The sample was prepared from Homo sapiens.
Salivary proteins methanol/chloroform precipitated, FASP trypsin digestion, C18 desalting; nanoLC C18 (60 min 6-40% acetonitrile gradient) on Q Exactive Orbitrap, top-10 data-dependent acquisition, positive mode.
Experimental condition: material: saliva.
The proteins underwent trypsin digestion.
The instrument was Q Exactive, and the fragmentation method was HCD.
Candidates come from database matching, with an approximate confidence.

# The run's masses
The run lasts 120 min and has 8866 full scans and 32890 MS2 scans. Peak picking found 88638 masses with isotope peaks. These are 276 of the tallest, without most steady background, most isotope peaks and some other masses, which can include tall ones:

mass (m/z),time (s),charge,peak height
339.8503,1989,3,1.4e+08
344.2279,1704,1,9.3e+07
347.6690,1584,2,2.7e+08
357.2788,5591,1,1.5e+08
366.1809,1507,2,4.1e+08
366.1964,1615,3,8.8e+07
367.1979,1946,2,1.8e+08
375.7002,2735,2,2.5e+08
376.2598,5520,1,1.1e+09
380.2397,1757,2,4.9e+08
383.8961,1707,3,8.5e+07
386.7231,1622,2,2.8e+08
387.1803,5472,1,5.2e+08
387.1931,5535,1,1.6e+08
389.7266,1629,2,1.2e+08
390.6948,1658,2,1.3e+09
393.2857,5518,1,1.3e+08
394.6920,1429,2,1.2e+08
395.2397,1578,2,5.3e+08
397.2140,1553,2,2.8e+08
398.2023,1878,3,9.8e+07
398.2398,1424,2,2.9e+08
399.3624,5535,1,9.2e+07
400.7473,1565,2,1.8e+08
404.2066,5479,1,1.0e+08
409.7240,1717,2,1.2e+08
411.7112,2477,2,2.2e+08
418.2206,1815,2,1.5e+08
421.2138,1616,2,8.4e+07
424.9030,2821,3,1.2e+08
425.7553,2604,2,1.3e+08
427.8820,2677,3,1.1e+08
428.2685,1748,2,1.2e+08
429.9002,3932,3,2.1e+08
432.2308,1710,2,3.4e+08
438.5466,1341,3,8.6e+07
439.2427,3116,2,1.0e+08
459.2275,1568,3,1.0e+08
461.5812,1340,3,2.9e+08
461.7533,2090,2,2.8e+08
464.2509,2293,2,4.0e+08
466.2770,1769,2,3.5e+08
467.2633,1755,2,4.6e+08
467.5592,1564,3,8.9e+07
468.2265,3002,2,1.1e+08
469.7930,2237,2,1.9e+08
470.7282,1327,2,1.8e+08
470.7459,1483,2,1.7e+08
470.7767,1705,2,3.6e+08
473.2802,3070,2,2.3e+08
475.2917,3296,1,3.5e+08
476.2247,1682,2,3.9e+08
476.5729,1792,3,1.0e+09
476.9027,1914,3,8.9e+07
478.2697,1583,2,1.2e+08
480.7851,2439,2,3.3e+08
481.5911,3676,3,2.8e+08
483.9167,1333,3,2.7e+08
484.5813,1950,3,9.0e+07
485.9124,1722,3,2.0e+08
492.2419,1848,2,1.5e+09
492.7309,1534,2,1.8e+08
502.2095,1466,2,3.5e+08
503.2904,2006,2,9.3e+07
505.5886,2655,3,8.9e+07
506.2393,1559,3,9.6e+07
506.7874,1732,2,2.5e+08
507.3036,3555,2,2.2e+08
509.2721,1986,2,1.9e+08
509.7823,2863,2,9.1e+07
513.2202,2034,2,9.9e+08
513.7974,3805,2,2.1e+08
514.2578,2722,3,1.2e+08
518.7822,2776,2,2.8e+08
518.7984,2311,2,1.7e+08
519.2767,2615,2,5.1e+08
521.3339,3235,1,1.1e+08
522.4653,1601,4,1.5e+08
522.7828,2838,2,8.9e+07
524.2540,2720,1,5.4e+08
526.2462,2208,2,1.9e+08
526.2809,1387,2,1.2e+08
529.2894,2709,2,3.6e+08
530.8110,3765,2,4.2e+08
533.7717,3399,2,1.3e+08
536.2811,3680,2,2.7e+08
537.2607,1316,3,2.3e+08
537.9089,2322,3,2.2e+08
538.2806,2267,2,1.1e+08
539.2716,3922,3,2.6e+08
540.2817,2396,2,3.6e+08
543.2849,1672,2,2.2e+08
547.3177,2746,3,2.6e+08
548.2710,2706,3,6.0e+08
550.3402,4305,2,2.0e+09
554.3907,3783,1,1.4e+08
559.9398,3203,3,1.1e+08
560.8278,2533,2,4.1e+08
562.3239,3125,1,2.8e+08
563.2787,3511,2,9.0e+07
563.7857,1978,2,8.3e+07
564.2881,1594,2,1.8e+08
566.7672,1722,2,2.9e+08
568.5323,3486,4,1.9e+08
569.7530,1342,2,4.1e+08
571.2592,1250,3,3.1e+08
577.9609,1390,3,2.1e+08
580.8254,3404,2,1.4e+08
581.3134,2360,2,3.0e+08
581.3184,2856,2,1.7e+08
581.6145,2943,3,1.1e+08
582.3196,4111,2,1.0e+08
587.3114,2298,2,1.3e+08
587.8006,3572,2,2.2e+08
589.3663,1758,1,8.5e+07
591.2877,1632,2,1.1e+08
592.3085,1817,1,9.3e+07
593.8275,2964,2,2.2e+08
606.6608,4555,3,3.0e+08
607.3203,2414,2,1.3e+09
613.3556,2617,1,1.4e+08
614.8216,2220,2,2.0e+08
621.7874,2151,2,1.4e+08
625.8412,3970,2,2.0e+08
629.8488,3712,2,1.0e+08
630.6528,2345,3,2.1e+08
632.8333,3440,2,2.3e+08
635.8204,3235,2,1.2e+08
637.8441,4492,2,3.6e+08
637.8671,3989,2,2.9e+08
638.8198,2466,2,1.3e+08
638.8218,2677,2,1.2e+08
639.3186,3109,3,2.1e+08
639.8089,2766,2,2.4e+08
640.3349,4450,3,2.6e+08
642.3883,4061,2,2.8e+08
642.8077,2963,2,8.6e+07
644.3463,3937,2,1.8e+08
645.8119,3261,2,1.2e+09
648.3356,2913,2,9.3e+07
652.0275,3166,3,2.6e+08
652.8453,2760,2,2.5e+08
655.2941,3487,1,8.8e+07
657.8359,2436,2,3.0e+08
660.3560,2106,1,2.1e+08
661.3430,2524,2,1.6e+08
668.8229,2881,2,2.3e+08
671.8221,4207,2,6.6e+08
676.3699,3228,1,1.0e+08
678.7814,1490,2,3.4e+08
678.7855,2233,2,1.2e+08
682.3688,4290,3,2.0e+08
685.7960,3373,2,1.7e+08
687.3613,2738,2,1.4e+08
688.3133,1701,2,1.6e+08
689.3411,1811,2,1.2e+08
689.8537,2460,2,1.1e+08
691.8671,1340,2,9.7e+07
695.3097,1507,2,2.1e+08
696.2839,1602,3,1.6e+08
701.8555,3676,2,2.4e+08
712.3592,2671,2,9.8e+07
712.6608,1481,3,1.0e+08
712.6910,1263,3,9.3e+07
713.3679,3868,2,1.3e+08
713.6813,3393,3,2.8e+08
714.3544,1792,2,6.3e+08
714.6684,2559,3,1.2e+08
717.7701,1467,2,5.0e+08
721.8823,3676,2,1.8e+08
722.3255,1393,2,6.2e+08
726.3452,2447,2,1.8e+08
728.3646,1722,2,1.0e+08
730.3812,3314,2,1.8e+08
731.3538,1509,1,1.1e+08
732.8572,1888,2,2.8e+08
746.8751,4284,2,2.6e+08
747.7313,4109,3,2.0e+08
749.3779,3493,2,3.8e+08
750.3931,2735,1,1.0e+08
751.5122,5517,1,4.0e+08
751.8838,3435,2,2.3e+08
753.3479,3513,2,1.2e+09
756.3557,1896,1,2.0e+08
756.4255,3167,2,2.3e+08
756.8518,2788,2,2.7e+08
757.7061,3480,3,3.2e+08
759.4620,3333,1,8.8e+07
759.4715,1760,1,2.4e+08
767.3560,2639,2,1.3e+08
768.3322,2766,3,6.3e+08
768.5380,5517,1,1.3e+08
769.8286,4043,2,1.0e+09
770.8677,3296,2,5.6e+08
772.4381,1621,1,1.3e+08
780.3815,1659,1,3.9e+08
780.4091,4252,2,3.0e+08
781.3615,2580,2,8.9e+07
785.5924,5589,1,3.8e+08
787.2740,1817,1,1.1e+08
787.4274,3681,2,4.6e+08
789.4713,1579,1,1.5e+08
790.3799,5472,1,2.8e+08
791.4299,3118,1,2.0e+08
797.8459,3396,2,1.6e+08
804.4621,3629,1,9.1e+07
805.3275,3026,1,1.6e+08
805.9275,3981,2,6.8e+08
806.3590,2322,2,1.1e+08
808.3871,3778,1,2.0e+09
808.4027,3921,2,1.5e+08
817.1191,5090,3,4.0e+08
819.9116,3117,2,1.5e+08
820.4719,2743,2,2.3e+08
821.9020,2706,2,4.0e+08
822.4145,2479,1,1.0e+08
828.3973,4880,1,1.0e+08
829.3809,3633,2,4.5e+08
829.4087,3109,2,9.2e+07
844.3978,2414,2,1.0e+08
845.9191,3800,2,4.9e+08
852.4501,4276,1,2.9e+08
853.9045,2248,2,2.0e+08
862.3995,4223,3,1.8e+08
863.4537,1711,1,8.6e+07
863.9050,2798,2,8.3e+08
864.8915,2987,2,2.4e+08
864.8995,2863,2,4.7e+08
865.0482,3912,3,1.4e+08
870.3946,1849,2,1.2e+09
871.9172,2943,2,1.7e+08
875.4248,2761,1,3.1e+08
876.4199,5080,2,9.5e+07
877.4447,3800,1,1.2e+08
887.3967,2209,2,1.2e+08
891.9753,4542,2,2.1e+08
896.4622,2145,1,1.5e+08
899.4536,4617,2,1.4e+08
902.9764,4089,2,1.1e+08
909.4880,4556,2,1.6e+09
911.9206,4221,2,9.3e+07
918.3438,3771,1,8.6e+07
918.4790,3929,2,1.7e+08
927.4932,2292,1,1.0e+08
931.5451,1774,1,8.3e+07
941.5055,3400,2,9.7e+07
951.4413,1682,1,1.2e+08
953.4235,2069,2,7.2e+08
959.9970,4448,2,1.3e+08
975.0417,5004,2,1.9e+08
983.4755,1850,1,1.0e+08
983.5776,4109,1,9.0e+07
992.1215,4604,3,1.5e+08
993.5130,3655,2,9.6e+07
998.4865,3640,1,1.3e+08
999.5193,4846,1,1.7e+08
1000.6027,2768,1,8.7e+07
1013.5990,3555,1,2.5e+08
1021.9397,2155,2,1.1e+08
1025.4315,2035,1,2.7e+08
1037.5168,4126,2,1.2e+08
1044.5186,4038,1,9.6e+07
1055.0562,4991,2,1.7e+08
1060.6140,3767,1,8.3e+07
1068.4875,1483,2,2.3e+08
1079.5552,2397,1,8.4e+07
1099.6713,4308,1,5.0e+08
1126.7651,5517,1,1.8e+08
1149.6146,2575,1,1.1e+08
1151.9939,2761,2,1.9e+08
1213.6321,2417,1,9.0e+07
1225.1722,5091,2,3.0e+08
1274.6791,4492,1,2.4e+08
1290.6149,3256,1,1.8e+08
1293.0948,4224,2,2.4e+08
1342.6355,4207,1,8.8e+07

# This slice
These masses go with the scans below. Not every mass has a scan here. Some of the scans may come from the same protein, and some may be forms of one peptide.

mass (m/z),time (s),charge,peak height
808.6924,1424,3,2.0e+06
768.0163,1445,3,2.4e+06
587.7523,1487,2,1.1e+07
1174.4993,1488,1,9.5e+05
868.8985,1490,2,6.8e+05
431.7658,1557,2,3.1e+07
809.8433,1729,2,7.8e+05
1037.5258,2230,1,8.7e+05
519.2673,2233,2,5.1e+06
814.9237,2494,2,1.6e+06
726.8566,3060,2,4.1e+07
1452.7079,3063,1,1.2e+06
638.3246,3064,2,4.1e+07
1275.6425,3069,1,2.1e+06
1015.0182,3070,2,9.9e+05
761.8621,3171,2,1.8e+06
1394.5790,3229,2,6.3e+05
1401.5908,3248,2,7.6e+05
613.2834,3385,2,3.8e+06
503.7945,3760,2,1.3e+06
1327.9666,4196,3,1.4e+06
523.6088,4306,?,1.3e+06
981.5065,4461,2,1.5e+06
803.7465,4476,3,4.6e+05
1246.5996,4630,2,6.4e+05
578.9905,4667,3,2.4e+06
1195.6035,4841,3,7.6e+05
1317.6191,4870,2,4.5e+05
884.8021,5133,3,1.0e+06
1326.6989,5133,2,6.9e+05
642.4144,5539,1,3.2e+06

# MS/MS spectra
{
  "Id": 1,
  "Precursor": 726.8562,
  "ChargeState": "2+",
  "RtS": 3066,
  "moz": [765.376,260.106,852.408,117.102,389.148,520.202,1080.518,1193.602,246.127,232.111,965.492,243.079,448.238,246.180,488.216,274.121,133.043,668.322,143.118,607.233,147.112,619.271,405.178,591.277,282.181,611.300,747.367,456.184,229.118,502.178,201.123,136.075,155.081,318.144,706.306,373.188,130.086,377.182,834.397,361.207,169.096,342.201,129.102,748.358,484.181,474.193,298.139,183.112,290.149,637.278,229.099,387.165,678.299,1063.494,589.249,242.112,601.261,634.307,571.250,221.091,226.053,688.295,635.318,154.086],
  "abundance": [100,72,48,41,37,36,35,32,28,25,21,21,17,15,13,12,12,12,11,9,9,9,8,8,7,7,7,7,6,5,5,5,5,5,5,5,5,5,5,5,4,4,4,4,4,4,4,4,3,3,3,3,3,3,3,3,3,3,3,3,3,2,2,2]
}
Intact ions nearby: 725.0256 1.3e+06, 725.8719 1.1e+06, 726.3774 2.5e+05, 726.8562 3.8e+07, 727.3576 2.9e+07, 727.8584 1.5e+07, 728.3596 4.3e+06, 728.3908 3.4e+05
Peptide call: VC[Carbamidomethyl]LDLSPGYSDVK - very strong
Protein: Alpha-2-macroglobulin-like protein 1 (A2ML1, A8K2U0)
Interpreted peaks: 147.112 -> y1+ +K, 246.180 -> y2+ +V, 361.207 -> y3+ +D, 448.238 -> y4+ +S, 611.300 -> y5+ +Y, 668.322 -> y6+ +G, 765.376 -> y7+ +P, 852.408 -> y8+ +S, 965.492 -> y9+ +L, 1080.518 -> y10+ +D, 1193.602 -> y11+ +L, 260.106 -> b2+ +VC[Carbamidomethyl], 373.188 -> b3+ +L, 488.216 -> b4+ +D, 129.102 -> y1-H2O+, 130.086 -> y1-NH3+, 747.367 -> y7-H2O+, 834.397 -> y8-H2O+, 1063.494 -> y10-NH3+, 232.111 -> a2+, 155.081 -> internal PG, 183.112 -> internal LS-H2O, 201.123 -> internal LS, 221.091 -> internal GY, 229.118 -> internal LD, 242.112 -> internal SPG, 246.127 -> internal C[Carbamidomethyl]L-CO, 274.121 -> internal C[Carbamidomethyl]L, 318.144 -> internal PGY, 342.201 -> internal LDL, 389.148 -> internal C[Carbamidomethyl]LD, 405.178 -> internal SPGY, 520.202 -> internal PGYSD, 619.271 -> internal PGYSDV, 133.043 -> Imm-C(cam), 136.075 -> Imm-Y

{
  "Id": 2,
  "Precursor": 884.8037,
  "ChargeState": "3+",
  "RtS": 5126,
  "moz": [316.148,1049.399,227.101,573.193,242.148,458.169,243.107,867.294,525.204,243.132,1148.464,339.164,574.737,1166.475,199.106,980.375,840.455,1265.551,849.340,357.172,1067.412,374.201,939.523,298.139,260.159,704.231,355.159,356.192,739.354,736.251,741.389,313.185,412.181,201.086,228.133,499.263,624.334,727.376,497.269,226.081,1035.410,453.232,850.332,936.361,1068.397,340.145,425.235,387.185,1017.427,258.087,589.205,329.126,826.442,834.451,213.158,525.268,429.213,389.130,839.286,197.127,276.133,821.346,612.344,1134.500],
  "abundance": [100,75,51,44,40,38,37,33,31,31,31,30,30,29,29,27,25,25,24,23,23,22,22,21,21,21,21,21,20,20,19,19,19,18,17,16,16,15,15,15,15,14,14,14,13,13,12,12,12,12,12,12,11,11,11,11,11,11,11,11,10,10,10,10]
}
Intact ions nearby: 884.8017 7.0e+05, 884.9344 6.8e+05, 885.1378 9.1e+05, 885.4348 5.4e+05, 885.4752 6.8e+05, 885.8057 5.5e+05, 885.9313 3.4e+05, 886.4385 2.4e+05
Peptide call: IAQWLEVVPEQGIVDLSFQLAPEA - strong
Protein: Alpha-2-macroglobulin-like protein 1 (A2ML1, A8K2U0)
Interpreted peaks: 316.148 -> y3+ +PEA, 387.185 -> y4+ +A, 313.185 -> b3+ +IAQ, 499.263 -> b4+ +W, 612.344 -> b5+ +L, 741.389 -> b6+ +E, 840.455 -> b7+ +V, 939.523 -> b8+ +V, 201.086 -> y2-H2O+, 298.139 -> y3-H2O+

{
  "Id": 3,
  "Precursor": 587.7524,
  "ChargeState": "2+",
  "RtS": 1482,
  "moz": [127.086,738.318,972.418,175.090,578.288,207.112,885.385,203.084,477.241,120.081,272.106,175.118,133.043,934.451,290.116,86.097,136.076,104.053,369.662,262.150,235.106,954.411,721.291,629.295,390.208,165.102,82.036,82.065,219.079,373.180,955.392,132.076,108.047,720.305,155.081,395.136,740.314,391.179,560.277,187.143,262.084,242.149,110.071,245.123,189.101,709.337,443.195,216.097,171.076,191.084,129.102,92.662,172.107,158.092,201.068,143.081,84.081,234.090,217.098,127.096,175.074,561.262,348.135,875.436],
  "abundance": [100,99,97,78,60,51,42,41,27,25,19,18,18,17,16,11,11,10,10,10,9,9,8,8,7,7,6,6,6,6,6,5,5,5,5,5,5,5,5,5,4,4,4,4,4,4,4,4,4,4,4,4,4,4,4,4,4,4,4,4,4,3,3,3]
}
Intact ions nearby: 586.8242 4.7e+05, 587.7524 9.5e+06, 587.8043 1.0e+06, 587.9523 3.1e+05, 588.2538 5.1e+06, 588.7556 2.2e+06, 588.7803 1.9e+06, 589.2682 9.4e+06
Peptide call: AMSFC[Carbamidomethyl]TSQSR - very strong
Protein: Alpha-2-macroglobulin-like protein 1 (A2ML1, A8K2U0)
Interpreted peaks: 175.118 -> y1+ +R, 262.150 -> y2+ +S, 390.208 -> y3+ +Q, 477.241 -> y4+ +S, 578.288 -> y5+ +T, 738.318 -> y6+ +C[Carbamidomethyl], 369.662 -> y6++, 885.385 -> y7+ +F, 443.195 -> y7++, 972.418 -> y8+ +S, 203.084 -> b2+ +AM, 290.116 -> b3+ +S, 158.092 -> y1-NH3+, 245.123 -> y2-NH3+, 373.180 -> y3-NH3+, 560.277 -> y5-H2O+, 561.262 -> y5-NH3+, 720.305 -> y6-H2O+, 721.291 -> y6-NH3+, 954.411 -> y8-H2O+, 955.392 -> y8-NH3+, 272.106 -> b3-H2O+, 175.090 -> a2+, 191.084 -> internal MS-CO, 201.068 -> internal MS-H2O, 207.112 -> internal SF-CO, 216.097 -> internal SQ, 217.098 -> internal SF-H2O, 219.079 -> internal MS, 234.090 -> internal C[Carbamidomethyl]T-CO, 235.106 -> internal SF, 262.084 -> internal C[Carbamidomethyl]T, 395.136 -> internal SFC[Carbamidomethyl], 104.053 -> Imm-M, 120.081 -> Imm-F, 133.043 -> Imm-C(cam)

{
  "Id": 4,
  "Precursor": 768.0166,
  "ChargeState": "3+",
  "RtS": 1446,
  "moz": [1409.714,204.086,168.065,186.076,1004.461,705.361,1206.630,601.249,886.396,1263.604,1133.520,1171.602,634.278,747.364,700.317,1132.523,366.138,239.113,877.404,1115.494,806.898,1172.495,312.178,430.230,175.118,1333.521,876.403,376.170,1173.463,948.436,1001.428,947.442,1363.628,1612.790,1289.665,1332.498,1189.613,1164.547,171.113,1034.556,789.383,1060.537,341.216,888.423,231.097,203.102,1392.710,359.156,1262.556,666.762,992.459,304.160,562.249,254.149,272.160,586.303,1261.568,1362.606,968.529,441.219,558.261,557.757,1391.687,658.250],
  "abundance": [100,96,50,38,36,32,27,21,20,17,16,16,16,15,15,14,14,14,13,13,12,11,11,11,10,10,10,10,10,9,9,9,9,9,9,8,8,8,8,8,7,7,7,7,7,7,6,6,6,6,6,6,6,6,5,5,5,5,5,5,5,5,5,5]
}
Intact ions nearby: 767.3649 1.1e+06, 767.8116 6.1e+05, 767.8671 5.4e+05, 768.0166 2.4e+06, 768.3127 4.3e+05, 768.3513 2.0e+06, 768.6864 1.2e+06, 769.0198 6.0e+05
Peptide call: THHWN[Glycan:HexNAc3Hex3]ITAVK - strong
Protein: Alpha-2-macroglobulin-like protein 1 (A2ML1, A8K2U0)
Interpreted peaks: 968.529 -> y8+, 239.113 -> b2+ +TH, 376.170 -> b3+ +H, 562.249 -> b4+ +W, 789.383 -> b6+ +NI, 1060.537 -> b9+ +TAV, 168.065 -> HexNAc-2H2O, 186.076 -> HexNAc-H2O, 204.086 -> HexNAc, 366.138 -> HexHexNAc, 700.317 -> Y5+++, 705.361 -> Y1++, 806.898 -> Y2++, 1206.630 -> Y0+, 1409.714 -> Y1+, 1612.790 -> Y2+, 171.113 -> internal AV, 254.149 -> internal TAV-H2O, 272.160 -> internal TAV

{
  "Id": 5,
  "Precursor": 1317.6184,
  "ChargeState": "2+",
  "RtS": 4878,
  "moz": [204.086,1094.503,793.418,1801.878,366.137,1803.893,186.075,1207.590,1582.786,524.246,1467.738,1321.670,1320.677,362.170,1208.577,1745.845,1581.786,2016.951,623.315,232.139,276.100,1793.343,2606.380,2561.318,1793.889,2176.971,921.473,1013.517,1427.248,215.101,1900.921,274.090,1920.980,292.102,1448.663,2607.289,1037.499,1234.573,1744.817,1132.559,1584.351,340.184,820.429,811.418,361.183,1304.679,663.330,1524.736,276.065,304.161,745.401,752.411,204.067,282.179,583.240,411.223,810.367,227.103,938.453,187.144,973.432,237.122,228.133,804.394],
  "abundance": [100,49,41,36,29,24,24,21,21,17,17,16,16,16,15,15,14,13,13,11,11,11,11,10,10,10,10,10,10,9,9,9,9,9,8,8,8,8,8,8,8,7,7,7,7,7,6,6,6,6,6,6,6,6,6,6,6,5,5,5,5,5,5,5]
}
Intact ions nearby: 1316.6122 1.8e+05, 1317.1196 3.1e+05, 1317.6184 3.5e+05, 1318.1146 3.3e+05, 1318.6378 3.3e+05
Peptide call: TLGWC[Carbamidomethyl]DVGYNFLIGEDGLVYEGR as its M+1 isotope - weak; TLGWC[Carbamidomethyl]DVGYN[Deamidated]FLIGEDGLVYEGR - very weak
Deamidation and a 13C precursor both add about 1 Da.
Protein: Peptidoglycan recognition protein 1 (PGLYRP1, O75594), if the peptide is right
Interpreted peaks (best match): 232.139 -> y2+ +GR, 361.183 -> y3+ +E, 524.246 -> y4+ +Y, 623.315 -> y5+ +V, 793.418 -> y7+ +GL, 1037.499 -> y9+ +ED, 1094.503 -> y10+ +G, 1207.590 -> y11+ +I, 1320.677 -> y12+ +L, 1467.738 -> y13+ +F, 1581.786 -> y14+ +N, 1801.878 -> y16+ +GY, 1900.921 -> y17+ +V, 187.144 -> a2+, 1321.670 -> y12+ M+1, 1582.786 -> y14+ M+1

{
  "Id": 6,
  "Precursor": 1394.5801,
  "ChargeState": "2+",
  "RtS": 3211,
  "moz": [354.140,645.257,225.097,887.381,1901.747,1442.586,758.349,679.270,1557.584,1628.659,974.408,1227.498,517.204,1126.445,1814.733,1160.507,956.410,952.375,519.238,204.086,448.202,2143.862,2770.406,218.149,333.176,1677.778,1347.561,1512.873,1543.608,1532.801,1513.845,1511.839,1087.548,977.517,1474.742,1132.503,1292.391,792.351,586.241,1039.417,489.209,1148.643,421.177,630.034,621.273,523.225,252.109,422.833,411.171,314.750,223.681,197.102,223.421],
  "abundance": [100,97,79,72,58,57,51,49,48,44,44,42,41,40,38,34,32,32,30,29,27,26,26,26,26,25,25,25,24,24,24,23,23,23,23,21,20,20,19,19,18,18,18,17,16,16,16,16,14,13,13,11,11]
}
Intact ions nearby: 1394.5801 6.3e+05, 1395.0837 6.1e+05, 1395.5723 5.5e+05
Peptide call: SHEYQLESWADSQTSSC[Carbamidomethyl]LC[Carbamidomethyl]ADDAK - very strong
Protein: Alpha-2-macroglobulin-like protein 1 (A2ML1, A8K2U0)
Interpreted peaks: 218.149 -> y2+ +AK, 333.176 -> y3+ +D, 448.202 -> y4+ +D, 519.238 -> y5+ +A, 679.270 -> y6+ +C[Carbamidomethyl], 792.351 -> y7+ +L, 952.375 -> y8+ +C[Carbamidomethyl], 1039.417 -> y9+ +S, 1126.445 -> y10+ +S, 1227.498 -> y11+ +T, 1442.586 -> y13+ +SQ, 1628.659 -> y15+ +AD, 1814.733 -> y16+ +W, 1901.747 -> y17+ +S, 2143.862 -> y19+ +LE, 225.097 -> b2+ +SH, 354.140 -> b3+ +E, 517.204 -> b4+ +Y, 645.257 -> b5+ +Q, 758.349 -> b6+ +L, 887.381 -> b7+ +E, 974.408 -> b8+ +S, 1160.507 -> b9+ +W, 956.410 -> b8-H2O+, 197.102 -> a2+, 489.209 -> a4+, 1132.503 -> a9+

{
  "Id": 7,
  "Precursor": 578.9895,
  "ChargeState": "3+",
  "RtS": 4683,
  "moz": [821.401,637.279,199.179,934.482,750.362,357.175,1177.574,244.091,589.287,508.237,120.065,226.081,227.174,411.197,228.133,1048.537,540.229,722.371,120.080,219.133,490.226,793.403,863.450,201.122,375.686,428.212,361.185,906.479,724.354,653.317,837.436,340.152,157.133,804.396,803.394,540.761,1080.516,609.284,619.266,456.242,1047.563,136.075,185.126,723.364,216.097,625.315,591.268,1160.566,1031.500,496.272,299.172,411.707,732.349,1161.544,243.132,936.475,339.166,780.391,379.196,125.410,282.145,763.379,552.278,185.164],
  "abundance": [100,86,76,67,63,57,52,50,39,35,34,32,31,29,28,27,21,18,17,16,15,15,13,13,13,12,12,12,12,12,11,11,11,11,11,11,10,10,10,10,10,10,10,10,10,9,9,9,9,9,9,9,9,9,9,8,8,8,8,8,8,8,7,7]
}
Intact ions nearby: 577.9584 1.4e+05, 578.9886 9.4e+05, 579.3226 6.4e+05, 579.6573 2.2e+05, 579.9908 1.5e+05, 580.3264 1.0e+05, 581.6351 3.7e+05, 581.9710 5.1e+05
Peptide call: VWPFLHHTISSVRR - very weak
Interpreted peaks: 120.080 -> Imm-F

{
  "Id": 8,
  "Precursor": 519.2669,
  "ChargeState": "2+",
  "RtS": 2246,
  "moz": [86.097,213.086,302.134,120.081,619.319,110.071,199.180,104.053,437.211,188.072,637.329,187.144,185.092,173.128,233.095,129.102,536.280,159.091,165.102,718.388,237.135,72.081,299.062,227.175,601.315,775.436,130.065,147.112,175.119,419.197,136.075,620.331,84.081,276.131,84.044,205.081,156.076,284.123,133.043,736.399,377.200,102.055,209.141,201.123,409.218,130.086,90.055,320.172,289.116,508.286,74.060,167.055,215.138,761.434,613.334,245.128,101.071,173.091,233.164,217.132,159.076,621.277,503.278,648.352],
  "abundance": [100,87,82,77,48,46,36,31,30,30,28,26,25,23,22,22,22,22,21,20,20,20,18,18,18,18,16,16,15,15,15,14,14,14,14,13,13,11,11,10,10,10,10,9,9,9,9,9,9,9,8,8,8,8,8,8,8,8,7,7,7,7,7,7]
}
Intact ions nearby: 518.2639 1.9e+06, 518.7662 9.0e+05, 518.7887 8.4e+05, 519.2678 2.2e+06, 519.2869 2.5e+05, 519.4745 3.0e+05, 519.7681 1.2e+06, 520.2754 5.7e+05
Peptide call: EAVHVTVPDA - very strong
Protein: Alpha-2-macroglobulin-like protein 1 (A2ML1, A8K2U0)
Interpreted peaks: 90.055 -> y1+ +A, 205.081 -> y2+ +D, 302.134 -> y3+ +P, 601.315 -> y6+ +VTV, 437.211 -> b4+, 536.280 -> b5+ +V, 637.329 -> b6+ +T, 736.399 -> b7+ +V, 284.123 -> y3-H2O+, 419.197 -> b4-H2O+, 619.319 -> b6-H2O+, 718.388 -> b7-H2O+, 102.055 -> a1+, 173.091 -> a2+, 409.218 -> a4+, 508.286 -> a5+, 72.081 -> Imm-V, 74.060 -> Imm-T, 84.044 -> Imm-E-H2O, 110.071 -> Imm-H

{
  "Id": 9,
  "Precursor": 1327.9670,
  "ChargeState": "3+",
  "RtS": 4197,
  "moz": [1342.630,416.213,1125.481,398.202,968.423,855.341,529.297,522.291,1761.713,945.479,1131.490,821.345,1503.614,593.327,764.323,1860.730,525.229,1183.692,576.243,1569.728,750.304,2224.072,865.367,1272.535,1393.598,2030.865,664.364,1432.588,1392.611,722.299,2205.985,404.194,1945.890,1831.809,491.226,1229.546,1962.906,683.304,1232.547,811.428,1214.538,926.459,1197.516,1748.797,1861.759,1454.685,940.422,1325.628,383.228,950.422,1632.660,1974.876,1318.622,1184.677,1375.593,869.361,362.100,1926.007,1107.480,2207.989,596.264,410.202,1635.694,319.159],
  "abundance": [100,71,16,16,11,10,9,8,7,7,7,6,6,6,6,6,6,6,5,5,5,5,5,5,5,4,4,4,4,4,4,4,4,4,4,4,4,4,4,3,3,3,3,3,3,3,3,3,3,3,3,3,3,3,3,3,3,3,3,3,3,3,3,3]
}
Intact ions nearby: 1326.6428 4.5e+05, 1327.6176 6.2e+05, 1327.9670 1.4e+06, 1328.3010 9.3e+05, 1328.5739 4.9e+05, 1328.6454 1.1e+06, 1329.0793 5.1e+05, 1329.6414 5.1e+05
Peptide call: NFPPSQDASGDLYTTSSQ[Deamidated]LTLPATQC[Carbamidomethyl]LAGKSVTC[Carbamidomethyl]HVK as its M+1 isotope - very weak; NFPPSQDASGDLYTTSSQLTLPATQC[Carbamidomethyl]LAGKSVTC[Carbamidomethyl]HVK as its M+2 isotope - very weak; NFPPSQDASGDLYTTSSQLTLPATQ[Deamidated]C[Carbamidomethyl]LAGKSVTC[Carbamidomethyl]HVK as its M+1 isotope - very weak
Deamidation and a 13C precursor both add about 1 Da.
Protein: Immunoglobulin heavy constant alpha 1 (IGHA1, P01876), if the peptide is right
Interpreted peaks (best match): 1229.546 -> b12+, 1392.611 -> b13+ +Y, 1375.593 -> b13-NH3+, 2207.989 -> b21-NH3+

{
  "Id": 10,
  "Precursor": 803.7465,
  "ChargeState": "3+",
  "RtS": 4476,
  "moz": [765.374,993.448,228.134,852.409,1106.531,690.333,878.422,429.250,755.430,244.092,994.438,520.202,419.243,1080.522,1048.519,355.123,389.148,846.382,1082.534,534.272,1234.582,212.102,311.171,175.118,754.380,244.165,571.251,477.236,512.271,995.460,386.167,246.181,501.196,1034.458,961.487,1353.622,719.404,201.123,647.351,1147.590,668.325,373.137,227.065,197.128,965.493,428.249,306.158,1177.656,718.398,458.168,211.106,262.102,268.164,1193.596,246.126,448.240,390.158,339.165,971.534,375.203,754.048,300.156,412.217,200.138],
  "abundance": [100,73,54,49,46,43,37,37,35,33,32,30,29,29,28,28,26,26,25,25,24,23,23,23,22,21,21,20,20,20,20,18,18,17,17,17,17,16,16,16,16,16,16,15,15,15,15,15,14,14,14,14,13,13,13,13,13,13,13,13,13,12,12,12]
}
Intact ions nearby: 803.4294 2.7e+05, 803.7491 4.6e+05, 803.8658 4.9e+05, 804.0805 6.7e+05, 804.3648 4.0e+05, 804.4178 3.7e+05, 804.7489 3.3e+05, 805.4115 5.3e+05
Relative to scan 1, this peptide measures about 956.52 Da heavier. Recurring here: scan 1's y2+, y4+, y6+, y7+, y8+, y9+, y10+ and y11+.
Peptide call: LNFPSVQK[Carbamyl]VC[Carbamidomethyl]LDLSPGYSDVK - moderate
Protein: Alpha-2-macroglobulin-like protein 1 (A2ML1, A8K2U0), if the peptide is right
Interpreted peaks: 246.181 -> y2+ +VK, 448.240 -> y4+ +SD, 306.158 -> y5++ +Y, 668.325 -> y6+ +G, 765.374 -> y7+ +P, 852.409 -> y8+ +S, 965.493 -> y9+ +L, 1080.522 -> y10+ +D, 1193.596 -> y11+ +L, 1353.622 -> y12+ +C[Carbamidomethyl], 228.134 -> b2+ +LN, 375.203 -> b3+ +F, 1082.534 -> b19++, 211.106 -> b2-NH3+, 200.138 -> a2+, 389.148 -> internal C[Carbamidomethyl]LD, 412.217 -> internal PSVQ, 520.202 -> internal PGYSD

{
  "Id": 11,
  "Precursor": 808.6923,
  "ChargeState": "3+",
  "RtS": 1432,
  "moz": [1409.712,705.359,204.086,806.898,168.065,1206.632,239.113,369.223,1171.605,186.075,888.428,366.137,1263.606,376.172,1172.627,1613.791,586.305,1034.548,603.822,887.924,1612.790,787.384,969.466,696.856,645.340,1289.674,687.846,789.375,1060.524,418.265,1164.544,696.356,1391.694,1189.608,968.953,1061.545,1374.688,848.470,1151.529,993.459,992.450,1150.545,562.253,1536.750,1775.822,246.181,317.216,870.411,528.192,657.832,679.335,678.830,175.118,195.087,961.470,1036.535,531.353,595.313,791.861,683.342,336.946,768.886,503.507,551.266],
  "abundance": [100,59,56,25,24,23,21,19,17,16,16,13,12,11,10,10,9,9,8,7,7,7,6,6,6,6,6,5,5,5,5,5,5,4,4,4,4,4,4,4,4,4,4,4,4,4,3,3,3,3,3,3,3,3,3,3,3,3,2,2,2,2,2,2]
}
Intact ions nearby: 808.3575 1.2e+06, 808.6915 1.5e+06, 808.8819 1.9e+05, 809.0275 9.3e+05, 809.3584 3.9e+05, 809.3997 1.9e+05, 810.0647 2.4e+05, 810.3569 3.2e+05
Peptide call: THHWN[Glycan:HexNAc2Hex5]ITAVK as its M+1 isotope - strong
Protein: Alpha-2-macroglobulin-like protein 1 (A2ML1, A8K2U0)
Interpreted peaks: 246.181 -> y2+ +VK, 317.216 -> y3+ +A, 418.265 -> y4+ +T, 531.353 -> y5+ +I, 239.113 -> b2+ +TH, 376.172 -> b3+ +H, 562.253 -> b4+ +W, 789.375 -> b6+ +NI, 961.470 -> b8+ +TA, 1060.524 -> b9+ +V, 168.065 -> HexNAc-2H2O, 186.075 -> HexNAc-H2O, 204.086 -> HexNAc, 366.137 -> HexHexNAc, 528.192 -> Hex2HexNAc, 603.822 -> Y0++, 705.359 -> Y1++, 806.898 -> Y2++, 887.924 -> Y3++, 968.953 -> Y4++, 1206.632 -> Y0+, 1409.712 -> Y1+, 1612.790 -> Y2+, 888.428 -> Y3++ M+1, 1613.791 -> Y2+ M+1

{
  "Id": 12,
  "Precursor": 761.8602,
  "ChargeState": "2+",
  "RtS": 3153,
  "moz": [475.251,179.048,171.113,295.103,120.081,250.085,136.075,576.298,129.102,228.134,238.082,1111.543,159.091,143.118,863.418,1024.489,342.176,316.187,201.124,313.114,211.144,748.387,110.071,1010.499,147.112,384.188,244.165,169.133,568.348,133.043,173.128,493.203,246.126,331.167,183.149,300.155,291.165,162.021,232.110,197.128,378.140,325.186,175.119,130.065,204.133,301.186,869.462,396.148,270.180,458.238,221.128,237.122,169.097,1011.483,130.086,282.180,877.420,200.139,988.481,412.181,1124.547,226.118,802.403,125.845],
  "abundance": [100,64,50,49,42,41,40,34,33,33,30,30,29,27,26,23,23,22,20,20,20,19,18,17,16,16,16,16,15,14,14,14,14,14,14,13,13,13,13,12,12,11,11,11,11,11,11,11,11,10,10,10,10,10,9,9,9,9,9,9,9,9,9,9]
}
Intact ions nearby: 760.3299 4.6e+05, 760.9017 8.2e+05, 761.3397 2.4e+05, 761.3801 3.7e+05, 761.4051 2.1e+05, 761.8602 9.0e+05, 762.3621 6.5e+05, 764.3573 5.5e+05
Peptide call: D[Dehydrated]ASGVTFTWTPSSGK - moderate; DAS[Dehydrated]GVTFTWTPSSGK - very weak
Same sequence; the site is what is uncertain.
Protein: Immunoglobulin heavy constant alpha 1 (IGHA1, P01876)
Interpreted peaks (best match): 147.112 -> y1+ +K, 204.133 -> y2+ +G, 291.165 -> y3+ +S, 475.251 -> y5+ +PS, 576.298 -> y6+ +T, 863.418 -> y8+ +TW, 1010.499 -> y9+ +F, 1111.543 -> y10+ +T, 313.114 -> b4+, 412.181 -> b5+ +V, 129.102 -> y1-H2O+, 130.086 -> y1-NH3+, 238.082 -> b3-H2O+, 295.103 -> b4-H2O+, 384.188 -> a5+, 120.081 -> Imm-F, 159.091 -> Imm-W

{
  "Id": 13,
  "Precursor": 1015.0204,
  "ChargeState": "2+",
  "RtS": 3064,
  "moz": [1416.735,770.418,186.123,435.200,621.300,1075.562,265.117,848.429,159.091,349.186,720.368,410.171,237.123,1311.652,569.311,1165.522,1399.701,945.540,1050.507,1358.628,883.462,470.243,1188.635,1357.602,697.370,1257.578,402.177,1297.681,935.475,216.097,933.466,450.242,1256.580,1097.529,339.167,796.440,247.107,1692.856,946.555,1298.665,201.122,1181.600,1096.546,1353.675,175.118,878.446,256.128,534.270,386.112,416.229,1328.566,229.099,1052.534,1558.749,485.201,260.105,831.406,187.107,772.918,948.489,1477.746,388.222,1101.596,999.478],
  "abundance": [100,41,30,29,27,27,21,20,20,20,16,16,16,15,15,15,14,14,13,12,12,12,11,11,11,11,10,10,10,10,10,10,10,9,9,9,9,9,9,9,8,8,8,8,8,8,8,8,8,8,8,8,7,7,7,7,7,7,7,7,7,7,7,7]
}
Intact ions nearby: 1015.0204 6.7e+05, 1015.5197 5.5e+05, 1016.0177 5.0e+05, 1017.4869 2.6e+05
Peptide call: YTYGKPMLGAVQVSVC[Carbamidomethyl]QK - very strong
Protein: Alpha-2-macroglobulin-like protein 1 (A2ML1, A8K2U0)
Interpreted peaks: 435.200 -> y3+ +C[Carbamidomethyl]QK, 534.270 -> y4+ +V, 621.300 -> y5+ +S, 720.368 -> y6+ +V, 848.429 -> y7+ +Q, 1075.562 -> y10+ +GAV, 1188.635 -> y11+ +L, 1416.735 -> y13+ +PM, 772.918 -> y14++ +K, 265.117 -> b2+ +YT, 485.201 -> b4+ +YG, 1181.600 -> b11+, 831.406 -> y7-NH3+, 1399.701 -> y13-NH3+, 247.107 -> b2-H2O+, 410.171 -> b3-H2O+, 1477.746 -> b14-H2O+, 237.123 -> a2+, 186.123 -> internal GK, 187.107 -> internal VS, 229.099 -> internal PM, 260.105 -> internal VC[Carbamidomethyl], 349.186 -> internal YGK, 470.243 -> internal PMLGA, 569.311 -> internal PMLGAV

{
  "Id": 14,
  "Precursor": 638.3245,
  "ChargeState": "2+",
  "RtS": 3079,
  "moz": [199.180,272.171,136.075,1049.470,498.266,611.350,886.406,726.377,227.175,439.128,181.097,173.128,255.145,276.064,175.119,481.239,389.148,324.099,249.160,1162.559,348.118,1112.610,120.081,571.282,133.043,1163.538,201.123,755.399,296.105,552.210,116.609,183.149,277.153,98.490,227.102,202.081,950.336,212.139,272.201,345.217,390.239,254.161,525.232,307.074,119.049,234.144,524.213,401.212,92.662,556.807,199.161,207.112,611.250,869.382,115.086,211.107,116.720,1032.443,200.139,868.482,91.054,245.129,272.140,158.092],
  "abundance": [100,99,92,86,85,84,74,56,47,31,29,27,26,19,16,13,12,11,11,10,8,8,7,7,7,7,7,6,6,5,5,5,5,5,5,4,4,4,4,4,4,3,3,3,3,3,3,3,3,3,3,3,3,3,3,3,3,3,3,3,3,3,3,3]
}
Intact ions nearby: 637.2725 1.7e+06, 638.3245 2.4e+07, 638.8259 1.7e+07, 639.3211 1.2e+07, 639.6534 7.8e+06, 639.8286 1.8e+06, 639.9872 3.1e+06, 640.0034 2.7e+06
Peptide call: LIYYASKDM[Oxidation]R - strong
Protein: Maestro heat-like repeat-containing protein family member 2B (MROH2B, Q7Z745)
Interpreted peaks: 175.119 -> y1+ +R, 886.406 -> y7+, 1049.470 -> y8+ +Y, 1162.559 -> y9+ +I, 227.175 -> b2+ +LI, 390.239 -> b3+ +Y, 158.092 -> y1-NH3+, 869.382 -> y7-NH3+, 1032.443 -> y8-NH3+, 199.180 -> a2+, 136.075 -> Imm-Y

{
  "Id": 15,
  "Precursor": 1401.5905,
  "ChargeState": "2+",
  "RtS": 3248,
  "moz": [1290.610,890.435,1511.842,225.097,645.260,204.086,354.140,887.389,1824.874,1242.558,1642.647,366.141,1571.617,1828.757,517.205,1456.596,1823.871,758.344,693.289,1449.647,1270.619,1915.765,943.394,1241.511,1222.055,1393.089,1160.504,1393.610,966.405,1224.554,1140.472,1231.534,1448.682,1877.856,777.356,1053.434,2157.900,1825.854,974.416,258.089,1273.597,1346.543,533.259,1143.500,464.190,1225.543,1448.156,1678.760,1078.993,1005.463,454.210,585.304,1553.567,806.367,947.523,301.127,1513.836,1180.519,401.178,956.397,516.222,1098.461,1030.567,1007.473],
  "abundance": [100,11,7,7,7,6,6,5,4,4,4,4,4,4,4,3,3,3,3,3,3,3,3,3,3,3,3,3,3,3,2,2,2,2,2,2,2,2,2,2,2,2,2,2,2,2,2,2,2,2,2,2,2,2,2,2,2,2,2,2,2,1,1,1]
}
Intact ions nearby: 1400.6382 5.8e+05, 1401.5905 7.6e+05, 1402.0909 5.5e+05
Peptide call: no reliable match

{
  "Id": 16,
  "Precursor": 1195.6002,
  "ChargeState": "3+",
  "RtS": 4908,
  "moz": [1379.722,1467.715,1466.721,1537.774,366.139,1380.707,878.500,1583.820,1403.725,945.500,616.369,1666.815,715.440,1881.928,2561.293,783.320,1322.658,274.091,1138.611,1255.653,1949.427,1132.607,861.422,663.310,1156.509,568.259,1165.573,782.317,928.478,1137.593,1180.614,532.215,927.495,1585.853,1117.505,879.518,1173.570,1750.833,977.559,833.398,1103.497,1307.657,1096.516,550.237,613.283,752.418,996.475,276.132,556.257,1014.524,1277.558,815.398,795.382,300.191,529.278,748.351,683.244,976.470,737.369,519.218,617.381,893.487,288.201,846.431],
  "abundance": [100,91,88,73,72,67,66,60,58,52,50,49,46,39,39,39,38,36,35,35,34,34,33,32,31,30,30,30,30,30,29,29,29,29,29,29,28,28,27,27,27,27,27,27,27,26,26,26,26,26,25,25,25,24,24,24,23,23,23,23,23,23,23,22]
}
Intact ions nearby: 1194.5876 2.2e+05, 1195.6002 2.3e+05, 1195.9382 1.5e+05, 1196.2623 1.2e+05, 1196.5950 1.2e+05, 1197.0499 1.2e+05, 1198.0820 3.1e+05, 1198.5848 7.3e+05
Peptide call: LVFQQDTLPNVPGMYTLEASGQGC[Carbamidomethyl]VYVQTVLR as its M+1 isotope - moderate
Protein: Alpha-2-macroglobulin-like protein 1 (A2ML1, A8K2U0), if the peptide is right
Interpreted peaks: 288.201 -> y2+ +LR, 616.369 -> y5+ +QTV, 715.440 -> y6+ +V, 878.500 -> y7+ +Y, 977.559 -> y8+ +V, 1137.593 -> y9+ +C[Carbamidomethyl], 1322.658 -> y11+ +QG, 1379.722 -> y12+ +G, 1466.721 -> y13+ +S, 1537.774 -> y14+ +A, 1666.815 -> y15+ +E, 945.500 -> b8+, 1255.653 -> b11+ +PNV, 815.398 -> b7-NH3+, 927.495 -> b8-H2O+, 928.478 -> b8-NH3+, 519.218 -> internal FQQD, 663.310 -> internal PGMYTL, 1467.715 -> y13+ M+1

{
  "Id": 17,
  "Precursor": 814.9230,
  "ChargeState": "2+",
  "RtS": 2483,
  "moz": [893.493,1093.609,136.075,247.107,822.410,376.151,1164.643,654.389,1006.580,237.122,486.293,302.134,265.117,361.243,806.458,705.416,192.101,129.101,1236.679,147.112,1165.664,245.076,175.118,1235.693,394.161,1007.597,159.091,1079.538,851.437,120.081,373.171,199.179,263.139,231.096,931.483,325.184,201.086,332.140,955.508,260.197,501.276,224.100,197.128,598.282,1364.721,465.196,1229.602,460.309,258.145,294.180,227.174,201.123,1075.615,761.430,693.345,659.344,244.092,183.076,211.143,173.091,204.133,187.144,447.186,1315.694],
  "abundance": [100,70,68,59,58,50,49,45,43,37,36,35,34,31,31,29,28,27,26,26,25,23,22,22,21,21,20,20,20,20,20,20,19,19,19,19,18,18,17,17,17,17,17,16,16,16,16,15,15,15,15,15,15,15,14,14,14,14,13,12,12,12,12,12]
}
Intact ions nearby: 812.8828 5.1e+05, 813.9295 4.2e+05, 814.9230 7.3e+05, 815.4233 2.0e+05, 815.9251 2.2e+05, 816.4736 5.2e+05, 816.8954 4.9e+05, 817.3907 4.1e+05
Peptide call: YTEAASLSTGSTVTIK - very strong
Protein: Galectin-10 (CLC, Q05315)
Interpreted peaks: 147.112 -> y1+ +K, 260.197 -> y2+ +I, 361.243 -> y3+ +T, 460.309 -> y4+ +V, 705.416 -> y7+ +GST, 806.458 -> y8+ +T, 893.493 -> y9+ +S, 1006.580 -> y10+ +L, 1093.609 -> y11+ +S, 1164.643 -> y12+ +A, 1235.693 -> y13+ +A, 1364.721 -> y14+ +E, 265.117 -> b2+ +YT, 394.161 -> b3+ +E, 465.196 -> b4+ +A, 129.101 -> y1-H2O+, 247.107 -> b2-H2O+, 376.151 -> b3-H2O+, 447.186 -> b4-H2O+, 237.122 -> a2+, 173.091 -> internal EA-CO, 183.076 -> internal EA-H2O, 201.086 -> internal EA, 201.123 -> internal SL, 231.096 -> internal TE, 302.134 -> internal TEA, 373.171 -> internal TEAA, 136.075 -> Imm-Y

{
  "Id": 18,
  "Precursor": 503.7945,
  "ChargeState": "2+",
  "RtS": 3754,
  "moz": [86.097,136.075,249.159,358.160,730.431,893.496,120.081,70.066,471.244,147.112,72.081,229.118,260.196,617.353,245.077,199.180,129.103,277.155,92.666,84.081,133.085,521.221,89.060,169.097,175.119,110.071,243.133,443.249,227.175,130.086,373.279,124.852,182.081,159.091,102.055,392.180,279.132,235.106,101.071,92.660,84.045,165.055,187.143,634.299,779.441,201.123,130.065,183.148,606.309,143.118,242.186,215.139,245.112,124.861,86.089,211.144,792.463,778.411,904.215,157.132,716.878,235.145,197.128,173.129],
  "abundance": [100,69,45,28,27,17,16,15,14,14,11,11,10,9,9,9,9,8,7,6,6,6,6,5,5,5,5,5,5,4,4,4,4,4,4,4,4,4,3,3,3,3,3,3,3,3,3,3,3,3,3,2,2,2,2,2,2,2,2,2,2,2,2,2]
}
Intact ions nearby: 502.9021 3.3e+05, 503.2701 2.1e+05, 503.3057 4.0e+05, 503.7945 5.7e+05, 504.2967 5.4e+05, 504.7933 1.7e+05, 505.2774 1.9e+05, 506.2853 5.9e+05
Peptide call: IYLDELIK - very strong
Protein: Alpha-2-macroglobulin-like protein 1 (A2ML1, A8K2U0)
Interpreted peaks: 147.112 -> y1+ +K, 260.196 -> y2+ +I, 373.279 -> y3+ +L, 617.353 -> y5+ +DE, 730.431 -> y6+ +L, 893.496 -> y7+ +Y, 277.155 -> b2+ +IY, 129.103 -> y1-H2O+, 130.086 -> y1-NH3+, 242.186 -> y2-H2O+, 249.159 -> a2+, 199.180 -> internal LI-CO, 201.123 -> internal LD-CO, 215.139 -> internal EL-CO, 227.175 -> internal LI, 229.118 -> internal LD, 243.133 -> internal EL, 245.077 -> internal DE, 358.160 -> internal LDE, 392.180 -> internal YLD, 471.244 -> internal LDEL, 521.221 -> internal YLDE, 84.045 -> Imm-E-H2O, 84.081 -> Imm-K-NH3, 86.097 -> Imm-L/I, 102.055 -> Imm-E, 136.075 -> Imm-Y

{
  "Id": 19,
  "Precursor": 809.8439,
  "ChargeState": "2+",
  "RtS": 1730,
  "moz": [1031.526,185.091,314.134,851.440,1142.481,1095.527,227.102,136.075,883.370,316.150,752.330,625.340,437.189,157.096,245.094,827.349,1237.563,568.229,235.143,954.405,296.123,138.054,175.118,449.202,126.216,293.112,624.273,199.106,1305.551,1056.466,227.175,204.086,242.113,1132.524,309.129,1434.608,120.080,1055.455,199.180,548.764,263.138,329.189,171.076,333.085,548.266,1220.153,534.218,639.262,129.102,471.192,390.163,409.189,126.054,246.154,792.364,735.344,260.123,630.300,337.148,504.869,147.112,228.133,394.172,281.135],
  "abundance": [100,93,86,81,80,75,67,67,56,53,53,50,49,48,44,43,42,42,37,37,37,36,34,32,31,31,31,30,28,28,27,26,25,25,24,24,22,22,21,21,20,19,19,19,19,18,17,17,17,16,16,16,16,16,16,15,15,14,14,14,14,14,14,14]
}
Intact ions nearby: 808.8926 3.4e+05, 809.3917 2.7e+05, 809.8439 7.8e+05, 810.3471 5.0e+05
Peptide call: SPEYSTAMGAGGGHPEA - very strong
Protein: Alpha-2-macroglobulin-like protein 1 (A2ML1, A8K2U0)
Interpreted peaks: 316.150 -> y3+ +PEA, 624.273 -> y7+, 752.330 -> y9+ +GA, 883.370 -> y10+ +M, 954.405 -> y11+ +A, 1055.455 -> y12+ +T, 1142.481 -> y13+ +S, 1305.551 -> y14+ +Y, 1434.608 -> y15+ +E, 185.091 -> b2+ +SP, 314.134 -> b3+ +E, 296.123 -> b3-H2O+, 157.096 -> a2+, 242.113 -> internal STA-H2O, 260.123 -> internal STA, 309.129 -> internal GGGH, 390.163 -> internal PEY, 136.075 -> Imm-Y, 1056.466 -> y12+ M+1

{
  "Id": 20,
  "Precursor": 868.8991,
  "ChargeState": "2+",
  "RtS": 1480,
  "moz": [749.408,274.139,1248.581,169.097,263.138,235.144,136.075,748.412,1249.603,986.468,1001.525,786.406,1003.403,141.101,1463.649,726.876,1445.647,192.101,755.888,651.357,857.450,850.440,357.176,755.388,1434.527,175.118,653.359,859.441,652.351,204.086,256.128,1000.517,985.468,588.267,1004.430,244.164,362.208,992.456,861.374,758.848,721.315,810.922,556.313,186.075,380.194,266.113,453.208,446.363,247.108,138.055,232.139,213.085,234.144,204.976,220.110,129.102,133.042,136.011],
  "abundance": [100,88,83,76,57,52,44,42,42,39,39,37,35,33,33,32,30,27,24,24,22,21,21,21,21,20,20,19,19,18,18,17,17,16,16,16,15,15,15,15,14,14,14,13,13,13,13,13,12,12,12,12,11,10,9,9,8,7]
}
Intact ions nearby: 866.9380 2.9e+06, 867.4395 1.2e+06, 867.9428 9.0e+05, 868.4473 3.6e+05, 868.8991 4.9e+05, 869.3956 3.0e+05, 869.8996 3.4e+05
Peptide call: YVVVSHTAGSSC[Carbamidomethyl]NTPAS - strong
Protein: Peptidoglycan recognition protein 1 (PGLYRP1, O75594)
Interpreted peaks: 274.139 -> y3+ +PAS, 263.138 -> b2+ +YV, 362.208 -> b3+ +V, 786.406 -> b7+, 857.450 -> b8+ +A, 1001.525 -> b10+ +GS, 1248.581 -> b12+ +SC[Carbamidomethyl], 1463.649 -> b14+ +NT, 256.128 -> y3-H2O+, 357.176 -> y4-H2O+, 1445.647 -> b14-H2O+, 235.144 -> a2+, 133.042 -> Imm-C(cam), 136.075 -> Imm-Y

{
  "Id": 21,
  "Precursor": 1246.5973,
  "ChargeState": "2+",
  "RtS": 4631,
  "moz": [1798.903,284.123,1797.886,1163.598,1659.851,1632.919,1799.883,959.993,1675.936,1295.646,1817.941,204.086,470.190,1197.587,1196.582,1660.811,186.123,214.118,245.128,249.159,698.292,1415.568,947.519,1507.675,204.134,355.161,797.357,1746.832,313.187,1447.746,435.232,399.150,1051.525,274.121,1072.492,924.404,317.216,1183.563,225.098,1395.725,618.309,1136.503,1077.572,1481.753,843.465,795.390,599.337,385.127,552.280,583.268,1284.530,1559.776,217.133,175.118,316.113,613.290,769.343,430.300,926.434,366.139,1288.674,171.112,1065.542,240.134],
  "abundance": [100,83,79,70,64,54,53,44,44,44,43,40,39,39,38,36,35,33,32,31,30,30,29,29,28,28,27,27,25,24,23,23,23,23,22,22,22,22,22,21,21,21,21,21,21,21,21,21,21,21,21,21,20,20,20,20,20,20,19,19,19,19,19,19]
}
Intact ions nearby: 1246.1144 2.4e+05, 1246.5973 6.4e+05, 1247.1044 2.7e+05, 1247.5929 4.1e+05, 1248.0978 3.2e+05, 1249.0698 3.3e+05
Peptide call: YIDPADASPDQEISFSYYLIGK - strong
Protein: Alpha-2-macroglobulin-like protein 1 (A2ML1, A8K2U0)
Interpreted peaks: 204.134 -> y2+ +GK, 317.216 -> y3+ +I, 430.300 -> y4+ +L, 843.465 -> y7+ +SYY, 1077.572 -> y9+ +SF, 1447.746 -> y12+ +QEI, 1659.851 -> y14+ +PD, 1746.832 -> y15+ +S, 186.123 -> y2-H2O+, 1799.883 -> y16-H2O+, 1284.530 -> b12-H2O+, 249.159 -> a2+

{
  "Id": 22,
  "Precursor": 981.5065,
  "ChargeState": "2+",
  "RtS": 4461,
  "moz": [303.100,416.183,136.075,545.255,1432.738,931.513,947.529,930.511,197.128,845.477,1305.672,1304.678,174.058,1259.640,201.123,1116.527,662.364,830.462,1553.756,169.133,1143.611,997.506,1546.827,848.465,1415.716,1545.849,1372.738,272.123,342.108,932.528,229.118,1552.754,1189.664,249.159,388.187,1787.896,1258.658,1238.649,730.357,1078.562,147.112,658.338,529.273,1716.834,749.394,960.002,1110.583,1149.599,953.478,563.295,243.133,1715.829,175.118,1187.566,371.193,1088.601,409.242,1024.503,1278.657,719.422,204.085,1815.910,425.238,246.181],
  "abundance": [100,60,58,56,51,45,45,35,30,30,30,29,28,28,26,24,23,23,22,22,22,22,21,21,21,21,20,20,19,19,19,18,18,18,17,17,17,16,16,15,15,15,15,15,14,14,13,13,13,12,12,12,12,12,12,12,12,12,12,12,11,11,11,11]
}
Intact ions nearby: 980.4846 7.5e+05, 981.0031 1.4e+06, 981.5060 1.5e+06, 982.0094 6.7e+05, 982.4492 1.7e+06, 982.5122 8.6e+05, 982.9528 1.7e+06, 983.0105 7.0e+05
Peptide call: [Carbamyl]-MELIQDTSRPPLEYVK - moderate
Protein: Sulfotransferase 1A1 (SULT1A1, P50225) (or a close relative), if the peptide is right
Interpreted peaks: 147.112 -> y1+ +K, 246.181 -> y2+ +V, 409.242 -> y3+ +Y, 845.477 -> y7+, 1088.601 -> y9+ +SR, 1189.664 -> y10+ +T, 1304.678 -> y11+ +D, 1432.738 -> y12+ +Q, 1545.849 -> y13+ +I, 1553.756 -> b13+, 1716.834 -> b14+ +Y, 1815.910 -> b15+ +V, 1415.716 -> y12-NH3+, 1787.896 -> a15+, 136.075 -> Imm-Y, 1305.672 -> y11+ M+1

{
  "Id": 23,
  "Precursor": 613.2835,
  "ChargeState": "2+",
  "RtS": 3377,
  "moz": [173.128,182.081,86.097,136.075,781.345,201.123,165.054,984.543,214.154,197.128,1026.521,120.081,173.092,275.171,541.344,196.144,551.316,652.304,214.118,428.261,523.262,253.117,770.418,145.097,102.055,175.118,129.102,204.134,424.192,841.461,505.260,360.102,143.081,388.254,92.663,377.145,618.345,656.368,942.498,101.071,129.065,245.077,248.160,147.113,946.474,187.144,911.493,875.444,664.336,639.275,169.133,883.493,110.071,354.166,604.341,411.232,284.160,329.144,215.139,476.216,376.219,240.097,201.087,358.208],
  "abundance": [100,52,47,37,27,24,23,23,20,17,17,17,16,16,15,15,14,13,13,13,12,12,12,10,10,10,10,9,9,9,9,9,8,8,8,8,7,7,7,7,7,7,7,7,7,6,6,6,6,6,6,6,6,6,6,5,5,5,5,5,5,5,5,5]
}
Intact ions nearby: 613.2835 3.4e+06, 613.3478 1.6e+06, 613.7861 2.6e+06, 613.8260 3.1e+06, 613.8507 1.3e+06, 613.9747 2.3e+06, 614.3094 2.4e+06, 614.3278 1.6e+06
Peptide call: GGVDDEVSLTAY - moderate
Protein: Alpha-2-macroglobulin-like protein 1 (A2ML1, A8K2U0), if the peptide is right
Interpreted peaks: 182.081 -> y1+ +Y, 253.117 -> y2+ +A, 354.166 -> y3+ +T, 214.118 -> b3+ +GGV, 329.144 -> b4+ +D, 360.102 -> internal DDE, 86.097 -> Imm-L/I, 102.055 -> Imm-E, 136.075 -> Imm-Y

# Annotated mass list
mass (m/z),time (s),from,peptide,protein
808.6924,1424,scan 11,THHWN[Glycan:HexNAc2Hex5]ITAVK as its M+1 isotope,A2ML1
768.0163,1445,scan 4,THHWN[Glycan:HexNAc3Hex3]ITAVK,A2ML1
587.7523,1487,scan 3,AMSFC[Carbamidomethyl]TSQSR,A2ML1
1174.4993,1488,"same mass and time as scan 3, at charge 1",AMSFC[Carbamidomethyl]TSQSR,A2ML1
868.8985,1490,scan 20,YVVVSHTAGSSC[Carbamidomethyl]NTPAS,PGLYRP1
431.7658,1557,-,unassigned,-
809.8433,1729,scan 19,SPEYSTAMGAGGGHPEA,A2ML1
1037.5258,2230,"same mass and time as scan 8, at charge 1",EAVHVTVPDA,A2ML1
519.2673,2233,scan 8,EAVHVTVPDA,A2ML1
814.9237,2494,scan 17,YTEAASLSTGSTVTIK,CLC
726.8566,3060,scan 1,VC[Carbamidomethyl]LDLSPGYSDVK,A2ML1
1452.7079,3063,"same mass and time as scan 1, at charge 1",VC[Carbamidomethyl]LDLSPGYSDVK,A2ML1
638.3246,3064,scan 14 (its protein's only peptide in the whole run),LIYYASKDM[Oxidation]R,MROH2B (rests on one peptide)
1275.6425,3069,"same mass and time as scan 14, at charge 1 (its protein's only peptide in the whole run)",LIYYASKDM[Oxidation]R,MROH2B (rests on one peptide)
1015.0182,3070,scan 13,YTYGKPMLGAVQVSVC[Carbamidomethyl]QK,A2ML1
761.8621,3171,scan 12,D[Dehydrated]ASGVTFTWTPSSGK (site uncertain),IGHA1
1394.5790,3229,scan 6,SHEYQLESWADSQTSSC[Carbamidomethyl]LC[Carbamidomethyl]ADDAK,A2ML1
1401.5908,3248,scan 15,unassigned,-
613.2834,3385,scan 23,GGVDDEVSLTAY (uncertain),"A2ML1, if the peptide is right"
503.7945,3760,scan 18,IYLDELIK,A2ML1
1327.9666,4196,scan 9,NFPPSQDASGDLYTTSSQ[Deamidated]LTLPATQC[Carbamidomethyl]LAGKSVTC[Carbamidomethyl]HVK as its M+1 isotope (only a guess),"IGHA1, if the peptide is right"
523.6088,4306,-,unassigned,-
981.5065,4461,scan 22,[Carbamyl]-MELIQDTSRPPLEYVK (uncertain),"SULT1A1 (or a close relative), if the peptide is right"
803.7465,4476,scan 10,LNFPSVQK[Carbamyl]VC[Carbamidomethyl]LDLSPGYSDVK (uncertain),"A2ML1, if the peptide is right"
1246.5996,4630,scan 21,YIDPADASPDQEISFSYYLIGK,A2ML1
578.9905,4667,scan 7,VWPFLHHTISSVRR (only a guess),-
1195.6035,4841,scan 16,LVFQQDTLPNVPGMYTLEASGQGC[Carbamidomethyl]VYVQTVLR as its M+1 isotope (uncertain),"A2ML1, if the peptide is right"
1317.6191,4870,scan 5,TLGWC[Carbamidomethyl]DVGYNFLIGEDGLVYEGR as its M+1 isotope (uncertain),"PGLYRP1, if the peptide is right"
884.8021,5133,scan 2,IAQWLEVVPEQGIVDLSFQLAPEA,A2ML1
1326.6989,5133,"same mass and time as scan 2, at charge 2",IAQWLEVVPEQGIVDLSFQLAPEA,A2ML1
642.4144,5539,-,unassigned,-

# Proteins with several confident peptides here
- Scans 1, 2, 3, 4, 6, 8, 11, 13, 18, 19 and 21: 10 peptides of Alpha-2-macroglobulin-like protein 1 (A2ML1, A8K2U0). These scans cover residues 39-51, 168-191, 244-261, 475-496, 698-714, 750-759, 765-774, 829-862 and 1403-1410 of its 1454 residues. Scans 10, 16 and 23 may belong here too.